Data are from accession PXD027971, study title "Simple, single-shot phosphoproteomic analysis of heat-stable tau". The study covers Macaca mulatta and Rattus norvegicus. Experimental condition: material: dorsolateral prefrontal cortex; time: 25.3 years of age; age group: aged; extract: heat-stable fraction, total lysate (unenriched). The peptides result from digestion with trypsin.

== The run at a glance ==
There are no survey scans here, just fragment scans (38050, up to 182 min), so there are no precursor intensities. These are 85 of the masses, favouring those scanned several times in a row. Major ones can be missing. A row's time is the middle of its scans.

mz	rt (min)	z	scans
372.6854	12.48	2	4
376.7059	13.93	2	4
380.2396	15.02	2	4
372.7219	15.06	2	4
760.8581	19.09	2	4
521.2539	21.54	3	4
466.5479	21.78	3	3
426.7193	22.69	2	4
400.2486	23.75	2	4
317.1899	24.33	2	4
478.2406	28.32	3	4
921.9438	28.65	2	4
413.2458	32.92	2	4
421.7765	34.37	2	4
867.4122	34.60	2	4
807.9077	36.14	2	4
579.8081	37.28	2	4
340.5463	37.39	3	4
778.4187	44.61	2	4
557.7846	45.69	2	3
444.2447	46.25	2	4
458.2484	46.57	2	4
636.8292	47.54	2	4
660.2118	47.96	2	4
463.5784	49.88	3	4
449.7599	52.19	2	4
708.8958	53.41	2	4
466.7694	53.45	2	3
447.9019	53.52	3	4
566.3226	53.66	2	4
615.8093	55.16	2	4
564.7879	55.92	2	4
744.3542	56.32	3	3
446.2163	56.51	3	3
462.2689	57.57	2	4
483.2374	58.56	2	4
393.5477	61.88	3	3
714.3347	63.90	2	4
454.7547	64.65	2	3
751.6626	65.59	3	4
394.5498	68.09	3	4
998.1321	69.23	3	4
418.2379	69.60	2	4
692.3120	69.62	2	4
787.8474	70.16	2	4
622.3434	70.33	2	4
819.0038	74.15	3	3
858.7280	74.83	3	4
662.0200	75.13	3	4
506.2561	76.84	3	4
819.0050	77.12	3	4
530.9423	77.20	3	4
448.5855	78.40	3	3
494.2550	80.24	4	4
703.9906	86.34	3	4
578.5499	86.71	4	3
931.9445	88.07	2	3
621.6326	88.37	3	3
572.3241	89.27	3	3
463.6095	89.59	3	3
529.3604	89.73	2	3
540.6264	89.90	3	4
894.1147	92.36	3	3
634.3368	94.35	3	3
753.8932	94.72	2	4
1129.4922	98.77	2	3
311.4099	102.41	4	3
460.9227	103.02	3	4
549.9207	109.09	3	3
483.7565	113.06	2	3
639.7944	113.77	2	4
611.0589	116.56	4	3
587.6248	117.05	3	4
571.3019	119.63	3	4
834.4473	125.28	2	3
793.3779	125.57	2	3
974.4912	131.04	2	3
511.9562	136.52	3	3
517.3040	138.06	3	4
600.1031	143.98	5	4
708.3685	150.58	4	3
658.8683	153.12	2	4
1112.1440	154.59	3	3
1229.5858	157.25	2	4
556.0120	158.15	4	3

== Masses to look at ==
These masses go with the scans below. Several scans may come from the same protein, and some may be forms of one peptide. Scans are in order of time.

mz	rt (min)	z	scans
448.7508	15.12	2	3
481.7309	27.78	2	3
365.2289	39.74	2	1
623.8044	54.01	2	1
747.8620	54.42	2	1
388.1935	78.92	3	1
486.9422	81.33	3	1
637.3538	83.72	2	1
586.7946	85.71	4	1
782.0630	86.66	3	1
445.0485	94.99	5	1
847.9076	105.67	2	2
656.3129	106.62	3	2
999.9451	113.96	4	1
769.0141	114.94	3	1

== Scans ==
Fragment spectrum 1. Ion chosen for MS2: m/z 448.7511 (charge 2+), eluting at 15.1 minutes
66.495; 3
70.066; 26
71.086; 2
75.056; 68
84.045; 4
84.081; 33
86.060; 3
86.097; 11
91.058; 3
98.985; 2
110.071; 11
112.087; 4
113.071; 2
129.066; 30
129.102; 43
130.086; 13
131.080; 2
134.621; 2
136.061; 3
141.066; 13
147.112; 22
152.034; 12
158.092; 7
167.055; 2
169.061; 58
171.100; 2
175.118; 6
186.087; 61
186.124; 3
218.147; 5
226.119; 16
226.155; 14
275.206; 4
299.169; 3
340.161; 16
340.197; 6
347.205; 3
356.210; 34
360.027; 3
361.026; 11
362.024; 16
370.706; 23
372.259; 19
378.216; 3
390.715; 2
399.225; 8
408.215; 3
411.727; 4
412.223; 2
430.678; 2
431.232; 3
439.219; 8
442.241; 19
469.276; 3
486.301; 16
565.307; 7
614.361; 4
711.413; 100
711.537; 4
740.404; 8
Call: GQPQNPKK (prob. 0.99)
Protein: NADH dehydrogenase [ubiquinone] flavoprotein 3, mitochondrial isoform a (NDUFV3, H9FUU3)
What each peak is:
147.112,y_1
275.206,y_2
372.259,y_3
486.301,y_4
614.361,y_5
711.413,y_6
356.210,y_6++
186.087,b_2
129.102,y_1-H2O
130.086,y_1-NH3
469.276,y_4-NH3
299.169,y_5-NH3++
411.727,y_7-NH3++
169.061,b_2-NH3
158.092,a_2
226.119,int. QP
226.155,int. PK
340.161,int. PQN
340.197,int. NPK
565.307,int. PQNPK
70.066,imm(P)
84.045,imm(Q-NH3)
84.081,imm(K-NH3)

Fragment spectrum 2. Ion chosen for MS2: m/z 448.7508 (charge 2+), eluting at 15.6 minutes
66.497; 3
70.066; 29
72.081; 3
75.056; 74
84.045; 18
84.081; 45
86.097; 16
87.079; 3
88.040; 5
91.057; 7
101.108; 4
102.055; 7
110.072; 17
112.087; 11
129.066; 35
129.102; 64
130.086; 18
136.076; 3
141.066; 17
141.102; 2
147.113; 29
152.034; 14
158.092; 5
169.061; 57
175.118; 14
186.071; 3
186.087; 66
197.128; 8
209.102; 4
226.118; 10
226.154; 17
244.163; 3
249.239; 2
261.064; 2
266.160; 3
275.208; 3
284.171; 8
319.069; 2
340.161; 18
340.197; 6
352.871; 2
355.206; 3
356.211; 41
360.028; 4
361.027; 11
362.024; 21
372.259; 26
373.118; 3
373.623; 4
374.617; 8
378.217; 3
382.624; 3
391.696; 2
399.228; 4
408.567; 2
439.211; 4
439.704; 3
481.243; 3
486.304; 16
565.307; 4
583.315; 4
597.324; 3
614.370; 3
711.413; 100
Same precursor as scan 1. Shared peaks include scan 1's b_2, y_1, y_2, y_3, y_4, y_5, y_6 and y_6++.
Call: GQPQNPKK (prob. 0.99)
Protein: NADH dehydrogenase [ubiquinone] flavoprotein 3, mitochondrial isoform a (NDUFV3, H9FUU3)
What each peak is:
147.113,y_1
275.208,y_2
372.259,y_3
486.304,y_4
614.370,y_5
711.413,y_6
356.211,y_6++
186.087,b_2
129.102,y_1-H2O
130.086,y_1-NH3
169.061,b_2-NH3
158.092,a_2
226.118,int. QP
226.154,int. PK
340.161,int. PQN
340.197,int. NPK
565.307,int. PQNPK
70.066,imm(P)
84.045,imm(Q-NH3)
84.081,imm(K-NH3)
101.108,imm(K)

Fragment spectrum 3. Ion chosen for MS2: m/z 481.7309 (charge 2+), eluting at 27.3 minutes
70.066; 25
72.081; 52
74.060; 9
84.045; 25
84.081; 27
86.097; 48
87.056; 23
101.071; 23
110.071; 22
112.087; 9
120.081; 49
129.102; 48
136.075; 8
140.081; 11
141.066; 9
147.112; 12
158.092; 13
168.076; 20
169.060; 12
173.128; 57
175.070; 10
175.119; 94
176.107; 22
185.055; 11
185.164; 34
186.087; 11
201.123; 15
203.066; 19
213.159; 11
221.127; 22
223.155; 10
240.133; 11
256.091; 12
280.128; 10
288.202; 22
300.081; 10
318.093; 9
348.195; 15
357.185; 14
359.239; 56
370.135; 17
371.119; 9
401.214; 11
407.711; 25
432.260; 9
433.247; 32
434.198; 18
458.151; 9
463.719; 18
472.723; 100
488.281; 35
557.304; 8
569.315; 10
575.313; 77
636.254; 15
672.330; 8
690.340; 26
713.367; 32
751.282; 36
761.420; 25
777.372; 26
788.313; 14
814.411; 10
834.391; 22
Call: QGSDSEALR (prob. 0.99)
Protein: NADH dehydrogenase [ubiquinone] flavoprotein 3, mitochondrial isoform a (NDUFV3, H9FUU3)
What each peak is:
175.119,y_1
288.202,y_2
359.239,y_3
488.281,y_4
575.313,y_5
690.340,y_6
777.372,y_7
834.391,y_8
186.087,b_2
557.304,y_5-H2O
672.330,y_6-H2O
168.076,b_2-H2O
169.060,b_2-NH3
256.091,b_3-NH3
370.135,b_4-H2O
371.119,b_4-NH3
458.151,b_5-NH3
101.071,a_1
158.092,a_2
472.723,precursor-H2O++
175.070,int. SD-CO
185.055,int. SD-H2O
203.066,int. SD
84.045,imm(E-H2O)
86.097,imm(L/I)
112.087,imm(R-NH3)

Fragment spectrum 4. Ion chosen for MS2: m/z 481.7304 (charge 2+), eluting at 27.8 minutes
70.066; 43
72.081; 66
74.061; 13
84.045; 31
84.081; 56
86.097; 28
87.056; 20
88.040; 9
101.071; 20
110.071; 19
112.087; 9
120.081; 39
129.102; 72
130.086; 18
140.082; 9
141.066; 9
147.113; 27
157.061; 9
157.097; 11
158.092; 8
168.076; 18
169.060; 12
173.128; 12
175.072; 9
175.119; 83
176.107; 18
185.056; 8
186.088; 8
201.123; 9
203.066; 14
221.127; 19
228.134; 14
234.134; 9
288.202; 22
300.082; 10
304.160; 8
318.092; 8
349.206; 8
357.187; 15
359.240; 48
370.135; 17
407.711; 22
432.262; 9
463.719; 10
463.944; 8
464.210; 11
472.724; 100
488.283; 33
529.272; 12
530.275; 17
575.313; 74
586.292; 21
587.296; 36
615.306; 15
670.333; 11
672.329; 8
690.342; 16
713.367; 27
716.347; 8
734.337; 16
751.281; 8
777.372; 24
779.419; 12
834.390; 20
Same precursor as scan 3. The peaks in common include scan 3's y_1, y_2, y_3, y_4, y_5, y_6, y_7 and y_8.
Call: QGSDSEALR (prob. 0.99)
Protein: NADH dehydrogenase [ubiquinone] flavoprotein 3, mitochondrial isoform a (NDUFV3, H9FUU3)
What each peak is:
175.119,y_1
288.202,y_2
359.240,y_3
488.283,y_4
575.313,y_5
690.342,y_6
777.372,y_7
834.390,y_8
186.088,b_2
672.329,y_6-H2O
168.076,b_2-H2O
169.060,b_2-NH3
370.135,b_4-H2O
101.071,a_1
158.092,a_2
472.724,precursor-H2O++
84.045,imm(E-H2O)
86.097,imm(L/I)
88.040,imm(D)
112.087,imm(R-NH3)

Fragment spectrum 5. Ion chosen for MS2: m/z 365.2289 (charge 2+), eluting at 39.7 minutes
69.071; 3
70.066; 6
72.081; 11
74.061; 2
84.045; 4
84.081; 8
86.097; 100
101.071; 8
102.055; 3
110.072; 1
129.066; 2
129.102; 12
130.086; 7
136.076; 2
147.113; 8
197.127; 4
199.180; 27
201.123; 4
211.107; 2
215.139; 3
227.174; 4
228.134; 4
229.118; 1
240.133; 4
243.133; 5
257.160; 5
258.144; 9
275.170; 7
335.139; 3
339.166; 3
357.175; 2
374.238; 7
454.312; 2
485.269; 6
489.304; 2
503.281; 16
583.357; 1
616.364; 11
Call: LLDGALK (prob. 0.25)
Protein: CLIP-associating protein 1 (CLASP2, A0A1D5RH56), if the peptide is right
What each peak is:
147.113,y_1
503.281,y_5
616.364,y_6
227.174,b_2
129.102,y_1-H2O
130.086,y_1-NH3
485.269,y_5-H2O
199.180,a_2
101.071,int. GA-CO
129.066,int. GA
201.123,int. LD-CO
229.118,int. LD
357.175,int. LDGA
84.081,imm(K-NH3)
86.097,imm(L/I)

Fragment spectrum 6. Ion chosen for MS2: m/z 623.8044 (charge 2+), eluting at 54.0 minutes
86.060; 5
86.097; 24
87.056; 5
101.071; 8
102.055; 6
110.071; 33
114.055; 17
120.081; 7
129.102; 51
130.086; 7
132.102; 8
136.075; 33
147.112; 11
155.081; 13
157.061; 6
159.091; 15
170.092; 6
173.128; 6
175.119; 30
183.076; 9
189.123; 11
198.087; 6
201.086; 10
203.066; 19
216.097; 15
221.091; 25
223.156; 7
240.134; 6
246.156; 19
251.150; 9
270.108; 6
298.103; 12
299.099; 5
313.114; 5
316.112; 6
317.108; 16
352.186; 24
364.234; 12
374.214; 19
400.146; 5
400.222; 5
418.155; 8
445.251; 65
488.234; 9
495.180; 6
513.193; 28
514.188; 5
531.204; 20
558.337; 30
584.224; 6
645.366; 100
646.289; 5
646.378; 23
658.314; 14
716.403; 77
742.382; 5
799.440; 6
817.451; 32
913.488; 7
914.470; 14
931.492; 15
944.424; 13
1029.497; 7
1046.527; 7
Call: TQGDEAQTLQR (prob. 0.65)
Protein: Alpha-protein kinase 3 (Alpk3, D3ZH28, Rattus norvegicus), if the peptide is right
What each peak is:
175.119,y_1
645.366,y_5
716.403,y_6
531.204,b_5
944.424,b_9
270.108,b_3-NH3
513.193,b_5-H2O
584.224,b_6-H2O
298.103,int. DEA-H2O
316.112,int. DEA
86.097,imm(L/I)
101.071,imm(Q)
102.055,imm(E)

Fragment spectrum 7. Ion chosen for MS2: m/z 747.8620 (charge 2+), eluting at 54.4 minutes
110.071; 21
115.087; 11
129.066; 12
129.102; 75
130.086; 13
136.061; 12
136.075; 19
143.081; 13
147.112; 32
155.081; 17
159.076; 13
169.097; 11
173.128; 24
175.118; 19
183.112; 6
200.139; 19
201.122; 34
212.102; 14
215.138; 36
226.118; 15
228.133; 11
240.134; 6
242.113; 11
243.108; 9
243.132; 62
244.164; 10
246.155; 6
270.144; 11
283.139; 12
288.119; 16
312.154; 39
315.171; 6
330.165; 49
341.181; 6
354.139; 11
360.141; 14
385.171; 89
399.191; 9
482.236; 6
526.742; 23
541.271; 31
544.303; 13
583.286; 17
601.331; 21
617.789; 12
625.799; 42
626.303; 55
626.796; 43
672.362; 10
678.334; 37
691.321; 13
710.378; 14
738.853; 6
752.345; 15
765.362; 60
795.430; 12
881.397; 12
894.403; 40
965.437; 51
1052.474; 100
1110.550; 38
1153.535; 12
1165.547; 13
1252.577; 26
Call: LESLSAESHRPPGD (prob. 0.99)
Protein: Adenylyl cyclase-associated protein (CAP2, H9FNR6)
What each peak is:
288.119,y_3
385.171,y_4
541.271,y_5
678.334,y_6
765.362,y_7
894.403,y_8
965.437,y_9
1052.474,y_10
526.742,y_10++
1165.547,y_11
583.286,y_11++
1252.577,y_12
626.796,y_12++
691.321,y_13++
243.132,b_2
330.165,b_3
1110.550,b_10
617.789,y_12-H2O++
312.154,b_3-H2O
215.138,a_2
738.853,precursor-H2O++
155.081,int. PG
159.076,int. SA
173.128,int. SL-CO
183.112,int. SL-H2O
201.122,int. SL
354.139,int. ESH
110.071,imm(H)

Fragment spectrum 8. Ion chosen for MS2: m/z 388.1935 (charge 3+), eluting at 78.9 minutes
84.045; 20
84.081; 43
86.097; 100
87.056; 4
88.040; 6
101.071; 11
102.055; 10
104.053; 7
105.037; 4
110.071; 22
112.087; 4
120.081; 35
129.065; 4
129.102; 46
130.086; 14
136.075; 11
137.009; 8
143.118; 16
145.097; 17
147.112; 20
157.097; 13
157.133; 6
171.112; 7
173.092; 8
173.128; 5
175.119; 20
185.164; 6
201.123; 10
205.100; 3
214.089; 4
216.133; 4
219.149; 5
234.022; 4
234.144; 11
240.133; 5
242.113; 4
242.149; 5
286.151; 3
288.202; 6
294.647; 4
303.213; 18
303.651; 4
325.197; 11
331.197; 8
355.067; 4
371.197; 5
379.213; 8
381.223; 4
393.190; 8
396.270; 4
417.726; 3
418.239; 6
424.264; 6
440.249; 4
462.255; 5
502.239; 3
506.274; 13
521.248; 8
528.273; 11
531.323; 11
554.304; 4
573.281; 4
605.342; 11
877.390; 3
Call: TALNNFMHSK (prob. 0.99)
Protein: Ribosome quality control complex subunit NEMF (SDCCAG1, H9G1Q8)
What each peak is:
147.112,y_1
234.144,y_2
371.197,y_3
502.239,y_4
877.390,y_7
173.092,b_2
129.102,y_1-H2O
130.086,y_1-NH3
216.133,y_2-H2O
145.097,a_2
84.081,imm(K-NH3)
86.097,imm(L/I)
87.056,imm(N)
104.053,imm(M)
110.071,imm(H)
120.081,imm(F)

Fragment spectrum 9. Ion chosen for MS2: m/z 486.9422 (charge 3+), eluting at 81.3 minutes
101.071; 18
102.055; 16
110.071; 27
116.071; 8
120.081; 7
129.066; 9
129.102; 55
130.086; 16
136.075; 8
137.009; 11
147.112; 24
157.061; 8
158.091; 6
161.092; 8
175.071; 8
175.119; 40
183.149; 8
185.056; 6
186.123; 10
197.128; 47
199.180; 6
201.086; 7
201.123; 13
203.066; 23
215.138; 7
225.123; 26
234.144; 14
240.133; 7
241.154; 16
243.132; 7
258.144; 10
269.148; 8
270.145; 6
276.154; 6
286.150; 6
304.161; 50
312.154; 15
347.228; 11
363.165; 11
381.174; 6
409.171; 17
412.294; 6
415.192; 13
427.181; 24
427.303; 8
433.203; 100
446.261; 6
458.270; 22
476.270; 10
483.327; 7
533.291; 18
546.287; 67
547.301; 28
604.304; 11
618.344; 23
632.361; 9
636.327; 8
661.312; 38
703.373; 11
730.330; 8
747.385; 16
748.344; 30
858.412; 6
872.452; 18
Call: GKLLATQEAAELSK (prob. 0.99)
Protein: NADH dehydrogenase [ubiquinone] flavoprotein 3, mitochondrial isoform a (NDUFV3, H9FUU3)
What each peak is:
147.112,y_1
234.144,y_2
347.228,y_3
476.270,y_4
618.344,y_6
747.385,y_7
186.123,b_2
412.294,b_4
483.327,b_5
129.102,y_1-H2O
130.086,y_1-NH3
858.412,y_8-NH3
101.071,imm(Q)
102.055,imm(E)

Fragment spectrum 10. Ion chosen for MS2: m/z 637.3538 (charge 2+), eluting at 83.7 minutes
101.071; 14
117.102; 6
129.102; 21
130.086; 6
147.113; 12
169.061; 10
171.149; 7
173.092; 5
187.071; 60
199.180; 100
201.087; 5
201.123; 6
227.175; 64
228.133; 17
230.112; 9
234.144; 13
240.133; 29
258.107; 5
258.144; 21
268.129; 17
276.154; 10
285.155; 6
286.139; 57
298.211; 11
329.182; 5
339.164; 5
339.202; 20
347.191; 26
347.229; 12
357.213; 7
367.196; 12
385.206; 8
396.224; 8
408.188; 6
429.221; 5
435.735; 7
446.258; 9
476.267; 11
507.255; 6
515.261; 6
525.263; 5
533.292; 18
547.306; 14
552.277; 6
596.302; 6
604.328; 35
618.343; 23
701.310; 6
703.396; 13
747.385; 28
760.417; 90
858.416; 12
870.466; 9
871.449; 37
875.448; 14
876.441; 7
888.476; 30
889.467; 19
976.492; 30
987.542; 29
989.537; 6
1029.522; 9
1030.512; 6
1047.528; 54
Compared with scan 9, this peptide measures about 185.11 Da lighter. Recurring here: scan 9's y_1, y_2, y_3, y_4, y_6 and y_7. Shifted by that mass: scan 9's b_5 to 298.211 (b_3 here).
Call: LLATQEAAELSK (prob. 0.99)
Protein: NADH dehydrogenase [ubiquinone] flavoprotein 3, mitochondrial isoform a (NDUFV3, H9FUU3)
What each peak is:
147.113,y_1
234.144,y_2
347.229,y_3
476.267,y_4
547.306,y_5
618.343,y_6
747.385,y_7
875.448,y_8
976.492,y_9
1047.528,y_10
227.175,b_2
298.211,b_3
129.102,y_1-H2O
130.086,y_1-NH3
858.416,y_8-NH3
429.221,y_8-H2O++
1029.522,y_10-H2O
515.261,y_10-H2O++
199.180,a_2
101.071,imm(Q)
Likely interfering peptide: EGVVQGVASVAEK, charge 2, m/z 636.84; its peaks: b_2 187.071, y_2 276.154, b_3 286.139, y_3 347.191, b_4 385.206, y_4 446.258, y_5 533.292, y_6 604.328, y_7 703.396, y_8 760.417, y_9 888.476, y_10 987.542

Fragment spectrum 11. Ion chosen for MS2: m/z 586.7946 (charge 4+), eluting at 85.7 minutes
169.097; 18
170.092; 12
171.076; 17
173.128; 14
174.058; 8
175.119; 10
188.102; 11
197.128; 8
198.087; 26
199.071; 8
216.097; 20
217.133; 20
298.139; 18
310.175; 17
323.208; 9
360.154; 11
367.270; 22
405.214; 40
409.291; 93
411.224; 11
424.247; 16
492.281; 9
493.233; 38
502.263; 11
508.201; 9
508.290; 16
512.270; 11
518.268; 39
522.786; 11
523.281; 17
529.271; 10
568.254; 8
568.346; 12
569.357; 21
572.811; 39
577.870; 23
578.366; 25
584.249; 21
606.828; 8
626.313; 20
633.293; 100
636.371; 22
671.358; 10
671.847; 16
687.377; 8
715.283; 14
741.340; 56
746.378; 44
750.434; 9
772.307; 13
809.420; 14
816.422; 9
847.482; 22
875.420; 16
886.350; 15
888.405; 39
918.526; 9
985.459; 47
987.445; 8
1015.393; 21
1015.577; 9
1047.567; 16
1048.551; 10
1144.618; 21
Call: QSPPKKPAPMPAEPFDNTTYK (prob. 0.90)
Protein: a variant or close relative of NADH dehydrogenase [ubiquinone] flavoprotein 3, mitochondrial isoform a (NDUFV3, H9FUU3)
What each peak is:
310.175,y_2
411.224,y_3
512.270,y_4
626.313,y_5
741.340,y_6
888.405,y_7
985.459,y_8
493.233,y_8++
216.097,b_2
198.087,b_2-H2O
199.071,b_2-NH3
522.786,b_10-H2O++
523.281,b_10-NH3++
606.828,b_12-H2O++
671.847,b_13-NH3++
188.102,a_2
298.139,int. PAE
323.208,int. PPK
360.154,int. PFD
Likely interfering peptide: HM[+15.9949]ALDMGNEIDTQNR, charge 3, m/z 587.60; its peaks: y_1 175.119, y_4 518.268, b_5 584.249, y_5 633.293, b_6 715.283, y_6 746.378, b_7 772.307, y_7 875.420, b_8 886.350, b_9 1015.393

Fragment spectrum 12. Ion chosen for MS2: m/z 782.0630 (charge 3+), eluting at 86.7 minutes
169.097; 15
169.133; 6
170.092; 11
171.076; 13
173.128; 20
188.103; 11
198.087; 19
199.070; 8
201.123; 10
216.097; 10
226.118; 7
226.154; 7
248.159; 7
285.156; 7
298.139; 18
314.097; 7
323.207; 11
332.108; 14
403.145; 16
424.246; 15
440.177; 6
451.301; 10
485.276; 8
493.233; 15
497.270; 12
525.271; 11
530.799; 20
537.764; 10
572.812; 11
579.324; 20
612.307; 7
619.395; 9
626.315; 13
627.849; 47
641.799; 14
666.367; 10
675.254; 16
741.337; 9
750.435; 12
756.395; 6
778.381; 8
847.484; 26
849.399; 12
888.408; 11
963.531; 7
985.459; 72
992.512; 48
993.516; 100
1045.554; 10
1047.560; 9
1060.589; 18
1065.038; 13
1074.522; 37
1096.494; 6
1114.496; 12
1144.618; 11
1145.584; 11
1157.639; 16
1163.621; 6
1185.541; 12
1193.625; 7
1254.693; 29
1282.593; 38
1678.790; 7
Same neutral mass as scan 11, in a different charge state. The peaks in common include scan 11's b_2, y_5, y_6, y_7, y_8 and y_8++.
Call: QSPPKKPAPMPAEPFDNTTYK (prob. 0.90)
Protein: a variant or close relative of NADH dehydrogenase [ubiquinone] flavoprotein 3, mitochondrial isoform a (NDUFV3, H9FUU3)
What each peak is:
626.315,y_5
741.337,y_6
888.408,y_7
985.459,y_8
493.233,y_8++
1114.496,y_9
1185.541,y_10
1282.593,y_11
641.799,y_11++
1065.038,y_19++
216.097,b_2
1096.494,y_9-H2O
198.087,b_2-H2O
199.070,b_2-NH3
1045.554,b_10-NH3
188.103,a_2
285.156,a_3
298.139,int. PAE
323.207,int. PPK
451.301,int. PPKK
619.395,int. PPKKPA

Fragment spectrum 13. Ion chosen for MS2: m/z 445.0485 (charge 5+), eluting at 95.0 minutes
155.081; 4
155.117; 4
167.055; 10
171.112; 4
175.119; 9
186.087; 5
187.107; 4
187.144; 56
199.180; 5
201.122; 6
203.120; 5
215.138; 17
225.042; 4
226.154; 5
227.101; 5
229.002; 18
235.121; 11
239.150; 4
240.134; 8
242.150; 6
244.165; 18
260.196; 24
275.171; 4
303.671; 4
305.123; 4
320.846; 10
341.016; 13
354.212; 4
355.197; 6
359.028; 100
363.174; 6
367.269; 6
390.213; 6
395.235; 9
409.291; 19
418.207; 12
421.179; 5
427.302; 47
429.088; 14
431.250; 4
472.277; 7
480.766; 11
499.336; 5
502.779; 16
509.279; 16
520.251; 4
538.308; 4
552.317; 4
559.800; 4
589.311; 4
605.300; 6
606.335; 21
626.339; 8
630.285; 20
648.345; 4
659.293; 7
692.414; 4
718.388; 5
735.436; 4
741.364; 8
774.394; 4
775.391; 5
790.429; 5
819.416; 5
Call: TLLQKPHADVTGPEKPHQPK (prob. 0.90)
Protein: NADH dehydrogenase [ubiquinone] flavoprotein 3, mitochondrial isoform a (NDUFV3, H9FUU3)
What each peak is:
244.165,y_2
509.279,y_4
606.335,y_5
303.671,y_5++
480.766,y_8++
320.846,y_8+++
559.800,y_10++
819.416,y_15++
589.311,y_16+++
215.138,b_2
502.779,b_9++
552.317,b_10++
226.154,y_2-H2O
354.212,y_3-H2O
355.197,y_3-NH3
187.144,a_2
363.174,int. PHQ
421.179,int. PHAD
520.251,int. PHADV

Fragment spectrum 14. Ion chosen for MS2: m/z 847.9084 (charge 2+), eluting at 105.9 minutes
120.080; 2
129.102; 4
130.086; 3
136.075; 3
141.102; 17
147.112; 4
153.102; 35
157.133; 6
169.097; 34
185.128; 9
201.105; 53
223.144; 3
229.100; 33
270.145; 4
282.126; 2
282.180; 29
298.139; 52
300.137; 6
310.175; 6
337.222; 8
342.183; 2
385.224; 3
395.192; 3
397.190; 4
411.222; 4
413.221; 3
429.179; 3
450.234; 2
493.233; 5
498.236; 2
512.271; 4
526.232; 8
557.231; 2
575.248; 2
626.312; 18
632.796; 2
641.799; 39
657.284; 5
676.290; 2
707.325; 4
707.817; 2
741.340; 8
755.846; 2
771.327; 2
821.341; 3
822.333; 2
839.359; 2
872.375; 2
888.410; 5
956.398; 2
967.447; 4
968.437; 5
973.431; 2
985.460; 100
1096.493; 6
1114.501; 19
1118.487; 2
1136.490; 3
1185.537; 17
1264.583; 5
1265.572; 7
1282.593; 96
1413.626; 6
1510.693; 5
Call: LAPMPAEPFDNTTYK (prob. 0.99)
Protein: NADH dehydrogenase [ubiquinone] flavoprotein 3, mitochondrial isoform a (NDUFV3, H9FUU3)
What each peak is:
147.112,y_1
310.175,y_2
411.222,y_3
512.271,y_4
626.312,y_5
741.340,y_6
888.410,y_7
985.460,y_8
493.233,y_8++
1114.501,y_9
1185.537,y_10
1282.593,y_11
641.799,y_11++
1413.626,y_12
707.325,y_12++
1510.693,y_13
755.846,y_13++
185.128,b_2
282.180,b_3
413.221,b_4
129.102,y_1-H2O
130.086,y_1-NH3
967.447,y_8-H2O
968.437,y_8-NH3
1096.493,y_9-H2O
1264.583,y_11-H2O
1265.572,y_11-NH3
632.796,y_11-H2O++
157.133,a_2
385.224,a_4
141.102,int. AP-CO
169.097,int. AP
201.105,int. PM-CO
229.100,int. PM
298.139,int. PAE
300.137,int. APM
395.192,int. PAEP
397.190,int. APMP
429.179,int. MPAE
526.232,int. PMPAE
575.248,int. PFDNT
657.284,int. PAEPFD
676.290,int. PFDNTT
120.080,imm(F)
136.075,imm(Y)

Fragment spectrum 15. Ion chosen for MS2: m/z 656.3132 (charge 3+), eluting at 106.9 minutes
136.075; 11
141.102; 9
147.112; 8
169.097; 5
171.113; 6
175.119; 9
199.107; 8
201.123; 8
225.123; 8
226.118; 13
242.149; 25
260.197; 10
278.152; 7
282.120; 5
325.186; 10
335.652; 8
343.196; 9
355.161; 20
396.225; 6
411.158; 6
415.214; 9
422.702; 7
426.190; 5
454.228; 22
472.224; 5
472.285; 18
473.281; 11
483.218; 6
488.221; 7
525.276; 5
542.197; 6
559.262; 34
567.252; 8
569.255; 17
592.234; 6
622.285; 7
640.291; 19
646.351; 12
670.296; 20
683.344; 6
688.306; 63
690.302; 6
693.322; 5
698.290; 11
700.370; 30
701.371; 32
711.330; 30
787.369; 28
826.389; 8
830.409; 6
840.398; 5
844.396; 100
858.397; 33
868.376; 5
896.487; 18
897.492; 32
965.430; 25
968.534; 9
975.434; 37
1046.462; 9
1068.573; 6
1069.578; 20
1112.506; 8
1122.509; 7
Call: not identified

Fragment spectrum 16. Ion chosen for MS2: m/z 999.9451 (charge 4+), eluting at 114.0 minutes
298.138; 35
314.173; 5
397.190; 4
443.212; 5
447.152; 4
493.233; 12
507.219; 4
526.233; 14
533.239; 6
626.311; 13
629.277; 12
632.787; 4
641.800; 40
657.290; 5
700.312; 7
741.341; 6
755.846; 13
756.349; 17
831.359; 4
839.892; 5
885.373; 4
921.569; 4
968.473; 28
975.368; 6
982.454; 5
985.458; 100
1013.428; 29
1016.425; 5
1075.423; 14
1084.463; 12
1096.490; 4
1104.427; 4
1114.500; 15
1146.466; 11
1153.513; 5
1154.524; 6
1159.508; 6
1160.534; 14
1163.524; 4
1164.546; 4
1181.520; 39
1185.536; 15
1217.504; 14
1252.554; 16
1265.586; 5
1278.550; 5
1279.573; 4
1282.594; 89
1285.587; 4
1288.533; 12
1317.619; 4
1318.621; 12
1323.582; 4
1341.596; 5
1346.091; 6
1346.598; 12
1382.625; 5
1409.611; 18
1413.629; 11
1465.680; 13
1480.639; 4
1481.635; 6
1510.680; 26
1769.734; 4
Call: LEAEGEAMEDAAAPGDDRGGTQELAPMPAEPFDNTTYK at M+2 (prob. 0.85)
Protein: NADH dehydrogenase [ubiquinone] flavoprotein 3, mitochondrial isoform a (NDUFV3, H9FUU3)
What each peak is:
626.311,y_5
741.341,y_6
985.458,y_8
493.233,y_8++
1114.500,y_9
1185.536,y_10
1282.594,y_11
641.800,y_11++
1413.629,y_12
1510.680,y_13
755.846,y_13++
314.173,b_3
443.212,b_4
629.277,b_6
700.312,b_7
831.359,b_8
1075.423,b_10
1146.466,b_11
1217.504,b_12
1288.533,b_13
1096.490,y_9-H2O
632.787,y_11-H2O++
1013.428,b_21-H2O++
298.138,int. PAE
397.190,int. APMP
447.152,int. AMED
526.233,int. PMPAE
657.290,int. PAEPFD
756.349,y_13++ M+1

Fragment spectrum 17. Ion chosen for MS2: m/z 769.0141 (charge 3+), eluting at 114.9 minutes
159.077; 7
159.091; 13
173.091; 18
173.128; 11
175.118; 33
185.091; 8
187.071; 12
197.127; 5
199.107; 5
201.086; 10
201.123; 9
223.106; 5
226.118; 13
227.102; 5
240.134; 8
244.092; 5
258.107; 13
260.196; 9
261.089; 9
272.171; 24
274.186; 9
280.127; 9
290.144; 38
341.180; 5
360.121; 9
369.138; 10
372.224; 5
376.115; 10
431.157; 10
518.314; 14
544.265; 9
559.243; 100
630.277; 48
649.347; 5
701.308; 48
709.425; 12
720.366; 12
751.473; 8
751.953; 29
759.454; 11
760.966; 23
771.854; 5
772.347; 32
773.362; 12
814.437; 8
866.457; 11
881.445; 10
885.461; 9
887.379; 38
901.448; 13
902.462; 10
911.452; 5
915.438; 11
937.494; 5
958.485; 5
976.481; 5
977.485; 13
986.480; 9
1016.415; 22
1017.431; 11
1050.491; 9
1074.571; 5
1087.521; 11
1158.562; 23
Call: TAASKLEAEGEAMEDAAAPGDDR (prob. 0.99)
Protein: NADH dehydrogenase [ubiquinone] flavoprotein 3, mitochondrial isoform a (NDUFV3, H9FUU3)
What each peak is:
175.118,y_1
290.144,y_2
559.243,y_5
280.127,y_5++
630.277,y_6
701.308,y_7
772.347,y_8
887.379,y_9
1016.415,y_10
173.091,b_2
901.448,b_9
958.485,b_10
1087.521,b_11
544.265,b_11++
1158.562,b_12
226.118,b_3-H2O
159.077,int. AS
187.071,int. EG
201.086,int. EA
240.134,int. AAP
258.107,int. AEG
261.089,int. ME
376.115,int. MED

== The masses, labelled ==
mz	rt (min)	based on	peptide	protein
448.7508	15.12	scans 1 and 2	GQPQNPKK	NDUFV3
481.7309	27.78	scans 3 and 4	QGSDSEALR	NDUFV3
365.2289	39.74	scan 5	LLDGALK (only a guess)	CLASP2, if the peptide is right
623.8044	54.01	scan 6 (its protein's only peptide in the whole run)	TQGDEAQTLQR (uncertain)	Alpk3, if the peptide is right (rests on one peptide)
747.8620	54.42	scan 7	LESLSAESHRPPGD	CAP2
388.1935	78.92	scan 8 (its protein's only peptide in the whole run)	TALNNFMHSK	SDCCAG1 (rests on one peptide)
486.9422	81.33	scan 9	GKLLATQEAAELSK	NDUFV3
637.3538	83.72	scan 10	LLATQEAAELSK	NDUFV3
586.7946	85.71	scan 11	QSPPKKPAPMPAEPFDNTTYK	a variant or close relative of NDUFV3
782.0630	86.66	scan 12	QSPPKKPAPMPAEPFDNTTYK	a variant or close relative of NDUFV3
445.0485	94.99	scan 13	TLLQKPHADVTGPEKPHQPK	NDUFV3
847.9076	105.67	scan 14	LAPMPAEPFDNTTYK	NDUFV3
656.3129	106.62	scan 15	unknown	-
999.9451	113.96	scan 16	LEAEGEAMEDAAAPGDDRGGTQELAPMPAEPFDNTTYK at M+2	NDUFV3
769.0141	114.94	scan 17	TAASKLEAEGEAMEDAAAPGDDR	NDUFV3

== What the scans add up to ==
- Scans 1, 2, 3, 4, 9, 10, 11, 12, 13, 14, 16 and 17: 9 peptides of NADH dehydrogenase [ubiquinone] flavoprotein 3, mitochondrial isoform a (NDUFV3, H9FUU3) or of its close relatives.